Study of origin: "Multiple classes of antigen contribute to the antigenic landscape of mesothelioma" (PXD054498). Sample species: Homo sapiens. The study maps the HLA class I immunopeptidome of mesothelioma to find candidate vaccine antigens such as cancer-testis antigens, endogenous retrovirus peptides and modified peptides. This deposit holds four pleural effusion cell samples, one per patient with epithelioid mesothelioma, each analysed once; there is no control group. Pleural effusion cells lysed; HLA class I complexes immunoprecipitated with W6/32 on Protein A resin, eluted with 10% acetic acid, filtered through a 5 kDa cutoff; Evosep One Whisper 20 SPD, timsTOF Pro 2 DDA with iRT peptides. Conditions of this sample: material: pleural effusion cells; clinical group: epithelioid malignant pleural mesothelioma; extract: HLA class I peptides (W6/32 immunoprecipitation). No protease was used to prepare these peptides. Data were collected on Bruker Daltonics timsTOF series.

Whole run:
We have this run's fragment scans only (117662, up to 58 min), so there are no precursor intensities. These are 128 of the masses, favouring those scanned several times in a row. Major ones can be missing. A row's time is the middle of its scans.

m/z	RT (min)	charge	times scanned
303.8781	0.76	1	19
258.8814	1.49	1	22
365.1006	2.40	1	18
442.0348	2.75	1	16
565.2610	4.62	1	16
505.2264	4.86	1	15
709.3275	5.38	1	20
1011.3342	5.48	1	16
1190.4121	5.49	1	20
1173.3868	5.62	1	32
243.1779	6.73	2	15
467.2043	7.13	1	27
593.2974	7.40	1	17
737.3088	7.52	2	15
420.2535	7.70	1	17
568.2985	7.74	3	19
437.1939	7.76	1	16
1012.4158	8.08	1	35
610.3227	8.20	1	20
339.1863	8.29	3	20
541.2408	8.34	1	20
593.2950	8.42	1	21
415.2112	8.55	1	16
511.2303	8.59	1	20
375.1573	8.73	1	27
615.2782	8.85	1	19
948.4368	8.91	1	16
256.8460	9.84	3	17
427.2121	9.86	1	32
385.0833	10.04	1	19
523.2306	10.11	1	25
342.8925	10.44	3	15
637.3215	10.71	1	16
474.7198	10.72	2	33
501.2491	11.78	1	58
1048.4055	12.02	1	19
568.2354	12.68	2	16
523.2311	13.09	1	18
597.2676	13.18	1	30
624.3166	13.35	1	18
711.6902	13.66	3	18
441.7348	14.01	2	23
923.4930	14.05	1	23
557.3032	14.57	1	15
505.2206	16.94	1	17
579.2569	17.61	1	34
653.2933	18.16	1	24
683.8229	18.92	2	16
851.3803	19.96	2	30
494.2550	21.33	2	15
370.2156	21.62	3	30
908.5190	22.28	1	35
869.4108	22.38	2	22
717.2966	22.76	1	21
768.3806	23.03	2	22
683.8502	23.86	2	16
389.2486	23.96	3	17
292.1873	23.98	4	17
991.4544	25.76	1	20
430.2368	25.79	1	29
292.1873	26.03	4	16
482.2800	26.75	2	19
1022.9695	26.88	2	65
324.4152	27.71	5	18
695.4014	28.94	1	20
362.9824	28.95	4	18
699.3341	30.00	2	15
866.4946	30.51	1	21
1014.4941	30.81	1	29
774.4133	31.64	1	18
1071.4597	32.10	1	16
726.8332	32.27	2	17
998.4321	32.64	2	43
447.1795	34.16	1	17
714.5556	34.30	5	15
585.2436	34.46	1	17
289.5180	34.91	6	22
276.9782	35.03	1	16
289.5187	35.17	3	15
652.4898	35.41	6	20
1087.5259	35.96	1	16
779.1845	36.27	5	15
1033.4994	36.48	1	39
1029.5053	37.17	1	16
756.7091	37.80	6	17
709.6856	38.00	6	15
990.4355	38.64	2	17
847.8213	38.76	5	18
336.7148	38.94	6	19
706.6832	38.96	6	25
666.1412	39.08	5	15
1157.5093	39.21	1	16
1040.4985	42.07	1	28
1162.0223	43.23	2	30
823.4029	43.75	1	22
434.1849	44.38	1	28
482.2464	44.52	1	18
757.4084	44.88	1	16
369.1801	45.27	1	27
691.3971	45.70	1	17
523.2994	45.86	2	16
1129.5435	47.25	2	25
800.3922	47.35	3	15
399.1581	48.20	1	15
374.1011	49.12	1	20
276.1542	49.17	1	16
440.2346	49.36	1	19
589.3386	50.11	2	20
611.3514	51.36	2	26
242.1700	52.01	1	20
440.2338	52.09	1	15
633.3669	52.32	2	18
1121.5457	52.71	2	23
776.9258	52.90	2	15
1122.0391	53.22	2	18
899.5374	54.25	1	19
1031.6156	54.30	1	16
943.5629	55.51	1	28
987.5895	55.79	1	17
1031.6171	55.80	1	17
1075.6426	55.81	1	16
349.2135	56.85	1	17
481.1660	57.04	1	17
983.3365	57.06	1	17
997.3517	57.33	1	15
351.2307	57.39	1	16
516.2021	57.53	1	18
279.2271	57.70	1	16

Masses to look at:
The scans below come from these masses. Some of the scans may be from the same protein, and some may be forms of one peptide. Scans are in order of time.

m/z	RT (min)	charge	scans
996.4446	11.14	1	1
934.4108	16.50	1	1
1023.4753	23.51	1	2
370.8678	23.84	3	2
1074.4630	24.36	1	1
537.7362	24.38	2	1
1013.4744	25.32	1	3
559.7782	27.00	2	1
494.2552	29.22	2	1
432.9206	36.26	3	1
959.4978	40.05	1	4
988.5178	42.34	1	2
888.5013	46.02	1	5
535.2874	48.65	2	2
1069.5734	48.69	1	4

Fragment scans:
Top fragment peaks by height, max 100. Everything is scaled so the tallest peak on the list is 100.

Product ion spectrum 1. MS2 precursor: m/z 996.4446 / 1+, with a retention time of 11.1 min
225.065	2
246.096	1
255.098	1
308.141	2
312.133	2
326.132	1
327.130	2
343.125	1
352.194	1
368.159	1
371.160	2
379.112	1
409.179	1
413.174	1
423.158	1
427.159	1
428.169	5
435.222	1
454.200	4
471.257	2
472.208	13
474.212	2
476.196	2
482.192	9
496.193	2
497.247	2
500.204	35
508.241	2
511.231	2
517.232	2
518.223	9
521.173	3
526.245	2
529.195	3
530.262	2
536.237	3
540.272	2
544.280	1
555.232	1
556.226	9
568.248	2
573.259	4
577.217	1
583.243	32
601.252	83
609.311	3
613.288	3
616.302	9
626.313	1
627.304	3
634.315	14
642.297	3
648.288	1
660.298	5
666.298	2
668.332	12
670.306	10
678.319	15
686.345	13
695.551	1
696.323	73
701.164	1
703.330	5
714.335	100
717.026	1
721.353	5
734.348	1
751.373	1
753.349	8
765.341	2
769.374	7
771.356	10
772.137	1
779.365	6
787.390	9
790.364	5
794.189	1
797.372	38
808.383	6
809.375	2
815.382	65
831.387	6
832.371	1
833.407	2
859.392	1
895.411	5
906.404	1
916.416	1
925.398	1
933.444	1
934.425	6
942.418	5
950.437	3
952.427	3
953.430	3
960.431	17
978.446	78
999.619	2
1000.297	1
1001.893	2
Interpretation: TSSSHTLTY
P(correct): 90%
Other candidates: none found
Protein: Neuroplastin (NPTN, Q9Y639)
Interpreted peaks: 497.25 (y4), 634.32 (y5), 721.35 (y6), 808.38 (y7), 895.41 (y8), 500.20 (b5), 601.25 (b6), 714.34 (b7), 815.38 (b8), 616.30 (y5-H2O), 703.33 (y6-H2O), 790.36 (y7-H2O), 482.19 (b5-H2O), 583.24 (b6-H2O), 696.32 (b7-H2O), 797.37 (b8-H2O), 472.21 (a5), 573.26 (a6), 686.35 (a7), 787.39 (a8), 978.45 (parent-H2O), 312.13 (SSH internal), 352.19 (HTL internal), 413.17 (SSHT internal), 809.38 (y7 iso1)

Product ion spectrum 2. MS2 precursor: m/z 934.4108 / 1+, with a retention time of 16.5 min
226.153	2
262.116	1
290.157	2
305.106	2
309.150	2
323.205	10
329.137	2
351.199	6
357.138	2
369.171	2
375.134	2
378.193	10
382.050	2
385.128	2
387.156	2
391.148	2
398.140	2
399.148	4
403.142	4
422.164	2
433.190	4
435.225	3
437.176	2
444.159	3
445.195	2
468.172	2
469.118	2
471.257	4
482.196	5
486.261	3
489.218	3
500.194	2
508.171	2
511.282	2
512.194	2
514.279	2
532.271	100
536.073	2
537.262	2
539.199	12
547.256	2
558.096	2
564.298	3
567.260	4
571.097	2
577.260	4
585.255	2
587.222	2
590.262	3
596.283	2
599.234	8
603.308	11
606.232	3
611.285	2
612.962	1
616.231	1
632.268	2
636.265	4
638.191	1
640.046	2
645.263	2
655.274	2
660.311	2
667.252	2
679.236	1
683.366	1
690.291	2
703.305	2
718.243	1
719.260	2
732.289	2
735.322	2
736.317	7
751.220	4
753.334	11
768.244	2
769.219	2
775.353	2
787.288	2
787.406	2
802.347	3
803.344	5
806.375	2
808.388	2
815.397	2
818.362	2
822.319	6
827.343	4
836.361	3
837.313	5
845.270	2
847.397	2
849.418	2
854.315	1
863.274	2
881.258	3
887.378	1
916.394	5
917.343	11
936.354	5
Interpretation: ESDAPGPVY
P(correct): 99%
Other candidates: none found
Protein: Nucleolar pre-ribosomal-associated protein 1 (URB1, O60287)
Interpreted peaks: 532.27 (y5), 603.31 (y6), 403.14 (b4), 500.19 (b5), 753.33 (b8), 385.13 (b4-H2O), 539.20 (b6-H2O), 735.32 (b8-H2O), 916.39 (parent-H2O), 351.20 (PGPV internal)

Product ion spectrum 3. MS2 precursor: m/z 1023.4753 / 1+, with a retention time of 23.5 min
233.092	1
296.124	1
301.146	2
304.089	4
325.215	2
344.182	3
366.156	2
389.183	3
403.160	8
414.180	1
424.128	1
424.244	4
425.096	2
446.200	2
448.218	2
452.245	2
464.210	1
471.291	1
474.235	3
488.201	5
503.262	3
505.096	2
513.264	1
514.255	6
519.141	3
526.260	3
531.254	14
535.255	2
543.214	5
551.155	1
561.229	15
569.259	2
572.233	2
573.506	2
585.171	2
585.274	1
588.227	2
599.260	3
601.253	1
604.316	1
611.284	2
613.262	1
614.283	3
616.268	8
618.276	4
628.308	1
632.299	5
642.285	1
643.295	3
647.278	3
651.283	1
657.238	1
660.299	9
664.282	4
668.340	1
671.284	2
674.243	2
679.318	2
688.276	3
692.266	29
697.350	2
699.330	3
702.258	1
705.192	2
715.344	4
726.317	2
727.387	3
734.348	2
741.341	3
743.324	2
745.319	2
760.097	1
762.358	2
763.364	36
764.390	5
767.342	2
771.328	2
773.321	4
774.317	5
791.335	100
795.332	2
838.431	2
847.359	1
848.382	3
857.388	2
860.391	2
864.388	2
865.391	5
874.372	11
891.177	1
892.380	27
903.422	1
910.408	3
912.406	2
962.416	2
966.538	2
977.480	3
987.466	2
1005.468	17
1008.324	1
Interpretation: MEKGDMVTL
P(correct): 99%
Other candidates: none found
Protein: Acireductone dioxygenase (ADI1, Q9BV57)
Interpreted peaks: 389.18 (b3), 446.20 (b4), 561.23 (b5), 692.27 (b6), 791.34 (b7), 892.38 (b8), 543.21 (b5-H2O), 773.32 (b7-H2O), 774.32 (b7-NH3), 874.37 (b8-H2O), 233.09 (a2), 664.28 (a6), 864.39 (a8), 1005.47 (parent-H2O), 301.15 (KGD internal), 304.09 (GDM internal), 403.16 (GDMV internal)

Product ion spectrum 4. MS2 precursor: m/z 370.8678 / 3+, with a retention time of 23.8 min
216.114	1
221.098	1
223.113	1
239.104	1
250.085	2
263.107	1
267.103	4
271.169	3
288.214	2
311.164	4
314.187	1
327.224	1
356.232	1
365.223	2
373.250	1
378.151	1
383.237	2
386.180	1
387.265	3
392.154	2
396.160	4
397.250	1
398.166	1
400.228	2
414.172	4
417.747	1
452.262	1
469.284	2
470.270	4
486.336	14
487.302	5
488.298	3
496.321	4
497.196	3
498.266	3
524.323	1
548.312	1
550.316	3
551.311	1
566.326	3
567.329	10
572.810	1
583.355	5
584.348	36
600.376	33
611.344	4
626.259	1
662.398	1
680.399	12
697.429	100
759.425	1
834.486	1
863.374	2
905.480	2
Interpretation: FEHPNVVRL
P(correct): 99%
Other candidates: none found
Protein: Cyclin-dependent kinase 4 (CDK4, P11802) (or a close relative)
Interpreted peaks: 387.27 (y3), 486.34 (y4), 600.38 (y5), 697.43 (y6), 834.49 (y7), 417.75 (y7^2), 414.17 (b3), 583.36 (y5-NH3), 680.40 (y6-NH3), 396.16 (b3-H2O), 386.18 (a3), 267.10 (EH internal), 311.16 (PNV internal), 469.28 (NVVR internal)

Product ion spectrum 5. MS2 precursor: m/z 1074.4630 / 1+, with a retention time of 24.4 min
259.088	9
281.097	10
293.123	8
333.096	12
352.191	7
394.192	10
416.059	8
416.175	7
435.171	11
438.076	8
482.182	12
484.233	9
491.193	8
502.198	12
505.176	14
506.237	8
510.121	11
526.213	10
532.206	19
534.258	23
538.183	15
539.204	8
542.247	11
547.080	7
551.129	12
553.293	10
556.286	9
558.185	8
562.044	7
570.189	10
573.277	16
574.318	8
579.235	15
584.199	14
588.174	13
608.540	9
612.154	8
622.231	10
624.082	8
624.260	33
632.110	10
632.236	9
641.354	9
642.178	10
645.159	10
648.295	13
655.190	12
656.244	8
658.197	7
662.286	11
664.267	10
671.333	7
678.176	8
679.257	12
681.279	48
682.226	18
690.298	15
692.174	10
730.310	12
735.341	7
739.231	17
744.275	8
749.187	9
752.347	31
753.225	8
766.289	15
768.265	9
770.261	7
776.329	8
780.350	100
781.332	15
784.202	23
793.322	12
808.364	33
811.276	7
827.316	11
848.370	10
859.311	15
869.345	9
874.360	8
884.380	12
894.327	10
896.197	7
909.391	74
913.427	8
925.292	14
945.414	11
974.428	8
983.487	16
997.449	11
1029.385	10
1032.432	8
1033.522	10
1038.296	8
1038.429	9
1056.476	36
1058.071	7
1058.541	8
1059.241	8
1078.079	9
Interpretation: HEIEDGVEF
P(correct): 99%
Other candidates: none found
Protein: Death-associated protein kinase 2 (DAPK2, Q9UIK4)
Interpreted peaks: 394.19 (y3), 808.36 (y7), 624.26 (b5), 681.28 (b6), 780.35 (b7), 909.39 (b8), 352.19 (a3), 752.35 (a7)

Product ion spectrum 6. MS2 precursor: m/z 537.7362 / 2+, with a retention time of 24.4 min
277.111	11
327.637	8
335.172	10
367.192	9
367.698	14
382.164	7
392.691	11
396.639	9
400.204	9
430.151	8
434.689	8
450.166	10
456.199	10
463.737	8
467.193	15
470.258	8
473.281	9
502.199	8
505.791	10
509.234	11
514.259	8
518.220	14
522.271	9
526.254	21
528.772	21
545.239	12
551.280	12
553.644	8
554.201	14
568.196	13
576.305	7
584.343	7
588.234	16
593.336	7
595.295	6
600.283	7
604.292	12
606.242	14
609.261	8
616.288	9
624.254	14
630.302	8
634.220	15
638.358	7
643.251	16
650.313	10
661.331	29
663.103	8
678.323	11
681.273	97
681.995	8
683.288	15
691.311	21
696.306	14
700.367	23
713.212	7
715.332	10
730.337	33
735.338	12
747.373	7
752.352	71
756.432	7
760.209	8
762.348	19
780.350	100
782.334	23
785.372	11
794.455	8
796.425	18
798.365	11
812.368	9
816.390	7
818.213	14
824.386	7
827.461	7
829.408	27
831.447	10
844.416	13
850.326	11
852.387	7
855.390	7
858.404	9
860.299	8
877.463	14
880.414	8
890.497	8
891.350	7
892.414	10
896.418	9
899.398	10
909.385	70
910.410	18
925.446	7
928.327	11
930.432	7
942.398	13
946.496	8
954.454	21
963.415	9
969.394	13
Same neutral mass as scan 5, in a different charge state and at about the same time. Shared peaks include scan 5's b5, b6, b7 and b8.
Interpretation: HEIEDGVEF
P(correct): 98%
Other candidates: none found
Protein: Death-associated protein kinase 2 (DAPK2, Q9UIK4)
Interpreted peaks: 509.23 (b4), 624.25 (b5), 681.27 (b6), 780.35 (b7), 909.39 (b8), 277.11 (y2-H2O), 606.24 (b5-H2O), 762.35 (b7-H2O), 891.35 (b8-H2O), 752.35 (a7)

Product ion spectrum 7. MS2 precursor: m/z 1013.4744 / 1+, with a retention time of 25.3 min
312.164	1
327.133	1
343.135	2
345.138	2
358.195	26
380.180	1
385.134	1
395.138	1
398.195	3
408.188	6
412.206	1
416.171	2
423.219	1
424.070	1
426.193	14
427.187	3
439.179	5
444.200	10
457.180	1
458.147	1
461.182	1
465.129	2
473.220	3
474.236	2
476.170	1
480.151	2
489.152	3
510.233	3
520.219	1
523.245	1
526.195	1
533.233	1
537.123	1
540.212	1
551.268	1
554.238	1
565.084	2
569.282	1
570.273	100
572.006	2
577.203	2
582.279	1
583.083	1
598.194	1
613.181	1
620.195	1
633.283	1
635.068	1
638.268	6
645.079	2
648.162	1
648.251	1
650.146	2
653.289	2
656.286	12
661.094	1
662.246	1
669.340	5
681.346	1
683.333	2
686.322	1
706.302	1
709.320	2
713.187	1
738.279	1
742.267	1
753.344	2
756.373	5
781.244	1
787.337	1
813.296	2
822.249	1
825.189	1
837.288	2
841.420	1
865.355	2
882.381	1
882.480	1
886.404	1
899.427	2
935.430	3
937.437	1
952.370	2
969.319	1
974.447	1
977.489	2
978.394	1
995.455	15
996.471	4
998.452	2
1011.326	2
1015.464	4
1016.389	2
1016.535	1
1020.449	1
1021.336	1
Interpretation: QESVPDPEL
P(correct): 98%
Other candidates: none found
Protein: Ubiquitin-like protein 7 (UBL7, Q96S82)
Interpreted peaks: 358.20 (y3), 473.22 (y4), 570.27 (y5), 669.34 (y6), 756.37 (y7), 345.14 (b3), 444.20 (b4), 656.29 (b6), 753.34 (b7), 882.38 (b8), 426.19 (b4-H2O), 523.25 (b5-H2O), 638.27 (b6-H2O), 865.36 (b8-NH3), 995.46 (parent-H2O), 439.18 (PDPE internal), 996.47 (parent-H2O iso1)

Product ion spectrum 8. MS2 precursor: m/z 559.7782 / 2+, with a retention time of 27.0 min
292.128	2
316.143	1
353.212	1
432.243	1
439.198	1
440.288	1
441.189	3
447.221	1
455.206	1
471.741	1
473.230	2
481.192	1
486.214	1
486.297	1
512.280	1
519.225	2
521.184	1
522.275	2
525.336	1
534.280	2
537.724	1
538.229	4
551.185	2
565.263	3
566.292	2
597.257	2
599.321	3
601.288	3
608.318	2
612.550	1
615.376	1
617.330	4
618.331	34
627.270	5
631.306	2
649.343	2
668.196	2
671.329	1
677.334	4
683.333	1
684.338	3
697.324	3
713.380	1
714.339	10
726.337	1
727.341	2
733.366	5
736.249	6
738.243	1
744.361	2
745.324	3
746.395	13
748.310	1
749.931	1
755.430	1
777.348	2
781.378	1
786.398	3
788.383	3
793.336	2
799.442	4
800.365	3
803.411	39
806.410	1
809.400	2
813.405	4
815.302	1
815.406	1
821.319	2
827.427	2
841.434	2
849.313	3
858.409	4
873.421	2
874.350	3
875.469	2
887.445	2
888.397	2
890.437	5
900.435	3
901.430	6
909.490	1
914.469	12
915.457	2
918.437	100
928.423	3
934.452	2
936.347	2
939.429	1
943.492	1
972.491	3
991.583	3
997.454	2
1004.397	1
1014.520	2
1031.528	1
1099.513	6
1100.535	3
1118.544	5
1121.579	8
Interpretation: SLDGQGRLSW
P(correct): 99%
Other candidates: none found
Protein: Tetratricopeptide repeat protein 4 (TTC4, O95801)
Interpreted peaks: 292.13 (y2), 618.33 (y5), 746.40 (y6), 803.41 (y7), 918.44 (y8), 1031.53 (y9), 316.14 (b3), 714.34 (b7), 827.43 (b8), 914.47 (b9), 601.29 (y5-NH3), 786.40 (y7-NH3), 900.44 (y8-H2O), 901.43 (y8-NH3), 1014.52 (y9-NH3), 697.32 (b7-NH3), 809.40 (b8-H2O), 799.44 (a8), 1118.54 (parent), 915.46 (b9 iso1)

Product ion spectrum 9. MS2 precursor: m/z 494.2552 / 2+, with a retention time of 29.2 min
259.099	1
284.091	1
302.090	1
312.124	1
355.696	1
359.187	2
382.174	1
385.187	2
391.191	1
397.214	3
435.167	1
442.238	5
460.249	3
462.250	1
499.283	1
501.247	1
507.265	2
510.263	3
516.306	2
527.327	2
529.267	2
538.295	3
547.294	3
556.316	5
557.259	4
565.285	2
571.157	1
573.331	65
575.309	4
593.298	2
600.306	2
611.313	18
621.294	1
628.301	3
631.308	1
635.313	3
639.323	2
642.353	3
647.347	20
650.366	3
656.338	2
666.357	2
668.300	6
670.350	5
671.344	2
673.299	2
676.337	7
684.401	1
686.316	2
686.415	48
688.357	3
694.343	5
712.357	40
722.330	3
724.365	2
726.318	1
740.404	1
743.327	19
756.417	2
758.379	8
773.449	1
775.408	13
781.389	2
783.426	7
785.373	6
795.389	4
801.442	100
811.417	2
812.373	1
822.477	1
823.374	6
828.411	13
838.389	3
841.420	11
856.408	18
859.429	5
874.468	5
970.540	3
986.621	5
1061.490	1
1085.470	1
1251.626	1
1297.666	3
Interpretation: GEDLGRDLL
P(correct): 99%
Other candidates: none found
Protein: AP-5 complex subunit beta-1 (AP5B1, Q2VPB7)
Interpreted peaks: 516.31 (y4), 573.33 (y5), 686.42 (y6), 801.44 (y7), 628.30 (b6), 743.33 (b7), 856.41 (b8), 499.28 (y4-NH3), 783.43 (y7-H2O), 600.31 (a6), 828.41 (a8), 442.24 (DLGR internal)

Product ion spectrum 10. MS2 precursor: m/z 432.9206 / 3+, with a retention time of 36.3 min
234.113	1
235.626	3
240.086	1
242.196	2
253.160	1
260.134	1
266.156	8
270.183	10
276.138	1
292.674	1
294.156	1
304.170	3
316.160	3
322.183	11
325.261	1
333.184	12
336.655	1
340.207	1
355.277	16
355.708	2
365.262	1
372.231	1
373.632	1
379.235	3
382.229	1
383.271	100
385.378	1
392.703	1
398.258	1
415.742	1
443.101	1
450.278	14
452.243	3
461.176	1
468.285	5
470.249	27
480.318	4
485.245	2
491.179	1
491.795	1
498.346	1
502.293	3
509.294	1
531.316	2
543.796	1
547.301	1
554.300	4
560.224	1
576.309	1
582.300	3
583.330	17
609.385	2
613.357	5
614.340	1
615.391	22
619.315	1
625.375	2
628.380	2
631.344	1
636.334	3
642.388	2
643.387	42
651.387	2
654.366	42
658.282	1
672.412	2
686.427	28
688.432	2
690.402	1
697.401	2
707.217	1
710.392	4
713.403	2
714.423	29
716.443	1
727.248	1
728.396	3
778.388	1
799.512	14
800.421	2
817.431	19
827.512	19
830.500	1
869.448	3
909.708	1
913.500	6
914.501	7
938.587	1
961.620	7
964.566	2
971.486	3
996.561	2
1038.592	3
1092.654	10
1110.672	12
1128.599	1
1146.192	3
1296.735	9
Interpretation: RLLPYALHKW
P(correct): 99%
Other candidates: none found
Protein: Muskelin (MKLN1, Q9UL63)
Interpreted peaks: 333.18 (y2), 470.25 (y3), 235.63 (y3^2), 583.33 (y4), 654.37 (y5), 817.43 (y6), 914.50 (y7), 270.18 (b2), 383.27 (b3), 480.32 (b4), 643.39 (b5), 714.42 (b6), 827.51 (b7), 964.57 (b8), 1092.65 (b9), 316.16 (y2-NH3), 452.24 (y3-H2O), 800.42 (y6-NH3), 253.16 (b2-NH3), 365.26 (b3-H2O), 625.38 (b5-H2O), 697.40 (b6-NH3), 242.20 (a2), 355.28 (a3), 615.39 (a5), 686.43 (a6), 799.51 (a7), 1296.74 (parent), 266.16 (HK internal), 322.18 (ALH internal), 450.28 (ALHK internal), 485.25 (YALH internal), 582.30 (PYALH internal), 710.39 (PYALHK internal)

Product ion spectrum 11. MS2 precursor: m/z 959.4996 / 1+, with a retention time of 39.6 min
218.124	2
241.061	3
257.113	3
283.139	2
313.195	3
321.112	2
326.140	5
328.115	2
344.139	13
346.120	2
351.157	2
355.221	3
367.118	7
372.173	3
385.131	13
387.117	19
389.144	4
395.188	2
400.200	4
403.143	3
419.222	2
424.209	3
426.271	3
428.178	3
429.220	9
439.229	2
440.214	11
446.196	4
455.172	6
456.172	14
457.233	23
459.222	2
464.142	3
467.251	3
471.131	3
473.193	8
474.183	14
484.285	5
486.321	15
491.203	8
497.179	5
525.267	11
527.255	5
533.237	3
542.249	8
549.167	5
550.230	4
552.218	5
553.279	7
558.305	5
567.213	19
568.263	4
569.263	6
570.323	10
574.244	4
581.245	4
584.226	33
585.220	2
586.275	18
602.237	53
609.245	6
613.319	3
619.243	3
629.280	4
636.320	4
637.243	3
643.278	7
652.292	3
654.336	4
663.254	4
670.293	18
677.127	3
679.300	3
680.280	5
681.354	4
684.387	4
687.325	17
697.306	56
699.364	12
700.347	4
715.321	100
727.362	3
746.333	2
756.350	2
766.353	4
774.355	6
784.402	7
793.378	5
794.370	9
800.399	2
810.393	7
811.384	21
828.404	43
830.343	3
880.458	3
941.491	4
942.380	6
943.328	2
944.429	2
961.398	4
Interpretation: EESGAQLLL
P(correct): 99%
Other candidates: none found
Protein: Cyclin-dependent kinase 4 (CDK4, P11802)
Interpreted peaks: 486.32 (y4), 346.12 (b3), 403.14 (b4), 474.18 (b5), 602.24 (b6), 715.32 (b7), 828.40 (b8), 684.39 (y7-NH3), 385.13 (b4-H2O), 456.17 (b5-H2O), 584.23 (b6-H2O), 697.31 (b7-H2O), 810.39 (b8-H2O), 811.38 (b8-NH3), 574.24 (a6), 687.33 (a7), 800.40 (a8), 941.49 (parent-H2O), 426.27 (AQLL internal), 585.22 (b6-H2O iso1)

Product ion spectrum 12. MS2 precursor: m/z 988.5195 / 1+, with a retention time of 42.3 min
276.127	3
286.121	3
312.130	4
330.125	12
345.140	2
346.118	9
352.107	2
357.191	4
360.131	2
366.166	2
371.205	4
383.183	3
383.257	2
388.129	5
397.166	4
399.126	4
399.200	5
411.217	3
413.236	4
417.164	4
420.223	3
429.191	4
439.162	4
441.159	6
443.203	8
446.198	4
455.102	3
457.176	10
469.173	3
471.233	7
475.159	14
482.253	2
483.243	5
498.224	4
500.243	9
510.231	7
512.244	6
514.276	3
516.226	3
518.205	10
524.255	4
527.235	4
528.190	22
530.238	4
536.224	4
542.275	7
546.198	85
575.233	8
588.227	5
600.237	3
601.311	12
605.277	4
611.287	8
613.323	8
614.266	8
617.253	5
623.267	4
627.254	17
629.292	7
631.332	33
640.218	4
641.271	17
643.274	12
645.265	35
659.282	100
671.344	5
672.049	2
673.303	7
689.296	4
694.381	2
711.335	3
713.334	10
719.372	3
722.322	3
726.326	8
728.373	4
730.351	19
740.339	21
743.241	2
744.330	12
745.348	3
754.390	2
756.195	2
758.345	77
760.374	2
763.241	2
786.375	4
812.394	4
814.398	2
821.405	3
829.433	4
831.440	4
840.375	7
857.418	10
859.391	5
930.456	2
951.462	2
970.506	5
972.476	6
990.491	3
Interpretation: SEEEAIVVL
P(correct): 70%
Other candidates: TEDEAVLVL - 30%
More than one peptide fits the precursor and some of the fragments.
Protein: Nucleolar pre-ribosomal-associated protein 1 (URB1, O60287), if the peptide is right
Interpreted peaks under the best match: 346.12 (b3), 475.16 (b4), 546.20 (b5), 659.28 (b6), 758.35 (b7), 857.42 (b8), 528.19 (b5-H2O), 641.27 (b6-H2O), 740.34 (b7-H2O), 518.21 (a5), 730.35 (a7), 970.51 (parent-H2O), 330.13 (EEA internal), 383.26 (AIVV internal), 388.13 (EEE internal), 413.24 (EAIV internal), 443.20 (EEAI internal)

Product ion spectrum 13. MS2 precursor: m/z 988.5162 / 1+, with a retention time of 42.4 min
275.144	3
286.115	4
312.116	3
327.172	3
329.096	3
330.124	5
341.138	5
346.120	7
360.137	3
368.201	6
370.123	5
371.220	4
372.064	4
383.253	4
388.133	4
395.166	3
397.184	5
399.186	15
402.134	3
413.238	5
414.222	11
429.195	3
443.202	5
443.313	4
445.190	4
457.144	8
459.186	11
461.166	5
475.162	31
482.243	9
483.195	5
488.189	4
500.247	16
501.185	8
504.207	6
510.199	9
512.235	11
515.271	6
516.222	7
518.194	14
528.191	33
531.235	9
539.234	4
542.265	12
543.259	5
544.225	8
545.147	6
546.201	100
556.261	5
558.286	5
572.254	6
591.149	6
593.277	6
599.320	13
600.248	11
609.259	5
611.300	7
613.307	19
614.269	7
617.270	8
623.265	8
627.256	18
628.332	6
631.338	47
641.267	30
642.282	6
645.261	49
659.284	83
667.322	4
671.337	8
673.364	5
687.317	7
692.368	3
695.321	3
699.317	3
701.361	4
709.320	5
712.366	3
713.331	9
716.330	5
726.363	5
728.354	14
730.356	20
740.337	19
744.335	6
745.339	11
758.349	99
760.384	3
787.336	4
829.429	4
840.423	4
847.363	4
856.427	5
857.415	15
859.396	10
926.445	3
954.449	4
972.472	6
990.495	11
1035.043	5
Interpretation: SEEEAIVVL
P(correct): 60%
Other candidates: TEDEAVLVL - 35%
More than one peptide fits the precursor and some of the fragments.
Protein: Nucleolar pre-ribosomal-associated protein 1 (URB1, O60287), if the peptide is right
Interpreted peaks under the best match: 443.31 (y4), 346.12 (b3), 475.16 (b4), 546.20 (b5), 659.28 (b6), 758.35 (b7), 857.42 (b8), 457.14 (b4-H2O), 528.19 (b5-H2O), 641.27 (b6-H2O), 740.34 (b7-H2O), 730.36 (a7), 829.43 (a8), 312.12 (EEA-H2O internal), 330.12 (EEA internal), 370.12 (EEE-H2O internal), 388.13 (EEE internal), 413.24 (EAIV internal), 443.20 (EEAI internal)

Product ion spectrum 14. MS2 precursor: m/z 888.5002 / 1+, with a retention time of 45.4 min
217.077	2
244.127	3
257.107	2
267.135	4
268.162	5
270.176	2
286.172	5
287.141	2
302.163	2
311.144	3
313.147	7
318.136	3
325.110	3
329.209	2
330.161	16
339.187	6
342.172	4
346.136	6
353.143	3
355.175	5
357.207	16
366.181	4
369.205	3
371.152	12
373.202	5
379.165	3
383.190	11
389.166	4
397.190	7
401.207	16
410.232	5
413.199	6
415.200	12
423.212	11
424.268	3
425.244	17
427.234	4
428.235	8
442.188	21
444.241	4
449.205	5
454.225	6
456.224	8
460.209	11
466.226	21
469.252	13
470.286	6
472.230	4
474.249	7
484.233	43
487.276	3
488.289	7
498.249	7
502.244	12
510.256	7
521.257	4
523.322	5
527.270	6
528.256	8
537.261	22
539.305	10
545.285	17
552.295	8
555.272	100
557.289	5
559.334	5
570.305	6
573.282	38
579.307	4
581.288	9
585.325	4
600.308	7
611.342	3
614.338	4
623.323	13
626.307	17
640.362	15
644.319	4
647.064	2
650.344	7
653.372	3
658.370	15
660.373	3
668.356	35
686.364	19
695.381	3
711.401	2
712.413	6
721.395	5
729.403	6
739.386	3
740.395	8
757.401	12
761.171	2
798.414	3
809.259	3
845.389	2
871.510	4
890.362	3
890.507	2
Interpretation: SELATALAL
P(correct): 99%
Other candidates: none found
Protein: Ubiquitin-like protein 7 (UBL7, Q96S82)
Interpreted peaks: 559.33 (y6), 217.08 (b2), 330.16 (b3), 502.24 (b5), 573.28 (b6), 686.36 (b7), 757.40 (b8), 470.29 (y5-H2O), 383.19 (b4-H2O), 484.23 (b5-H2O), 555.27 (b6-H2O), 668.36 (b7-H2O), 739.39 (b8-H2O), 302.16 (a3), 474.25 (a5), 545.29 (a6), 658.37 (a7), 729.40 (a8), 244.13 (ATA internal), 268.16 (LAT-H2O internal), 286.17 (LAT internal), 357.21 (LATA internal)

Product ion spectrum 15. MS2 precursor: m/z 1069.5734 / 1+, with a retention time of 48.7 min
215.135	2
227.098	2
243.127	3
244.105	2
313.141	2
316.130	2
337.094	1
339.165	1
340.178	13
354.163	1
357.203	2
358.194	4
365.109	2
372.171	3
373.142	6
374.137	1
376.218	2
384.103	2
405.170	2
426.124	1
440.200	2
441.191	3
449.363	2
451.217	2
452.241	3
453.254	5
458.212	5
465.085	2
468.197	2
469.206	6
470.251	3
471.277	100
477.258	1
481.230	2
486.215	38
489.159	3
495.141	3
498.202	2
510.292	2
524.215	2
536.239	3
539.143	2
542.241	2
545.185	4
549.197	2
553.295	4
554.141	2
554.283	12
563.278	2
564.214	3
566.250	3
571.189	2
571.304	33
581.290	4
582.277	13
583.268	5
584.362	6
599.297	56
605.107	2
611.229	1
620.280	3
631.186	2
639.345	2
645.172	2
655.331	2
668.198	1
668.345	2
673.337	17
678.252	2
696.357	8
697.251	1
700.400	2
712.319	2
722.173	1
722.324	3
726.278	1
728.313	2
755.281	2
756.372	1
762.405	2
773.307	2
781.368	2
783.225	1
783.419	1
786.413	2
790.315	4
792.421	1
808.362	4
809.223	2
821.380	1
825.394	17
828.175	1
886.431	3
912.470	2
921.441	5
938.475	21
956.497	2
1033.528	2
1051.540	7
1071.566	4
Interpretation: IEENIPELL
P(correct): 99%
Other candidates: none found
Protein: Nuclear RNA export factor 1 (NXF1, Q9UBU9)
Interpreted peaks: 471.28 (y4), 584.36 (y5), 956.50 (y8), 243.13 (b2), 372.17 (b3), 486.22 (b4), 599.30 (b5), 696.36 (b6), 825.39 (b7), 938.48 (b8), 468.20 (b4-H2O), 581.29 (b5-H2O), 582.28 (b5-NH3), 808.36 (b7-NH3), 921.44 (b8-NH3), 215.14 (a2), 571.30 (a5), 1051.54 (parent-H2O), 227.10 (PE internal), 340.18 (IPE internal)

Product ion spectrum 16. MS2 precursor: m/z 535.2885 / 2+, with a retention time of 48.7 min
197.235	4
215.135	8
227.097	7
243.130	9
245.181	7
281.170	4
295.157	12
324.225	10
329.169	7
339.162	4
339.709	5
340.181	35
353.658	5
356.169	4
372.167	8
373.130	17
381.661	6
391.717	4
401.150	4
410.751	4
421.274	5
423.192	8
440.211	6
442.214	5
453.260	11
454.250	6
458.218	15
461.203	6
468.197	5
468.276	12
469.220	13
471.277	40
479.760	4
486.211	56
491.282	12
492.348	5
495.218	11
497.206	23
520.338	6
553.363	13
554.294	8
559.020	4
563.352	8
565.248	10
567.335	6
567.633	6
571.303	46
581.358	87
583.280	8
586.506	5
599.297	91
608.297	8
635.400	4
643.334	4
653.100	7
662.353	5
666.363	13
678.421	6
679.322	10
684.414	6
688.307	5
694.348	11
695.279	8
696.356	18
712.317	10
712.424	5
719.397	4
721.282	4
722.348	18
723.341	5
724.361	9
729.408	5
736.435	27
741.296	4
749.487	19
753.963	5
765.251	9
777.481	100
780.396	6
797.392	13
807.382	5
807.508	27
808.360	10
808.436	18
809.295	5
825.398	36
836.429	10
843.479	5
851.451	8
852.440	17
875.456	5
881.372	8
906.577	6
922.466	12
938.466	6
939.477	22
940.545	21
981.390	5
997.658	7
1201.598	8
The same neutral mass as scan 15, in a different charge state and at about the same time. The peaks in common include scan 15's b2, b3, b4, b5, b6, b7, b8 and y4.
Interpretation: IEENIPELL
P(correct): 99%
Other candidates: none found
Protein: Nuclear RNA export factor 1 (NXF1, Q9UBU9)
Interpreted peaks: 245.18 (y2), 471.28 (y4), 243.13 (b2), 372.17 (b3), 486.21 (b4), 599.30 (b5), 696.36 (b6), 825.40 (b7), 938.47 (b8), 453.26 (y4-H2O), 939.48 (y8-NH3), 468.20 (b4-H2O), 679.32 (b6-NH3), 807.38 (b7-H2O), 808.36 (b7-NH3), 215.14 (a2), 458.22 (a4), 571.30 (a5), 797.39 (a7), 340.18 (IPE internal), 373.13 (EEN internal)

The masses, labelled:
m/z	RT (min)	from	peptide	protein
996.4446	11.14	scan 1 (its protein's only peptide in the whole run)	TSSSHTLTY	NPTN (rests on one peptide)
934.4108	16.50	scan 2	ESDAPGPVY	URB1
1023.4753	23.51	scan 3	MEKGDMVTL	ADI1
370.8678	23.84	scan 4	FEHPNVVRL	CDK4 (or a close relative)
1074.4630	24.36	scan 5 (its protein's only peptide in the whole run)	HEIEDGVEF	DAPK2 (rests on one peptide)
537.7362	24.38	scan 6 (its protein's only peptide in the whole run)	HEIEDGVEF	DAPK2 (rests on one peptide)
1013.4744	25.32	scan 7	QESVPDPEL	UBL7
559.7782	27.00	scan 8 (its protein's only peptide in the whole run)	SLDGQGRLSW	TTC4 (rests on one peptide)
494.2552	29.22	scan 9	GEDLGRDLL	AP5B1
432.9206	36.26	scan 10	RLLPYALHKW	MKLN1
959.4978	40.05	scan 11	EESGAQLLL	CDK4
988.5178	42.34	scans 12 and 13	SEEEAIVVL (uncertain)	URB1, if the peptide is right
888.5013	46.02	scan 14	SELATALAL	UBL7
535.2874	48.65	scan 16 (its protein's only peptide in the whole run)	IEENIPELL	NXF1 (rests on one peptide)
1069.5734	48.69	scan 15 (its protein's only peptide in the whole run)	IEENIPELL	NXF1 (rests on one peptide)

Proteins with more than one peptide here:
- Scans 4 and 11: 2 peptides of Cyclin-dependent kinase 4 (CDK4, P11802). These scans cover residues 66-74 and 265-273 of its 303 residues. 1 of the peptides could also come from a close relative.
- Scans 7 and 14: 2 peptides of Ubiquitin-like protein 7 (UBL7, Q96S82). These scans cover residues 52-60 and 270-278 of its 380 residues.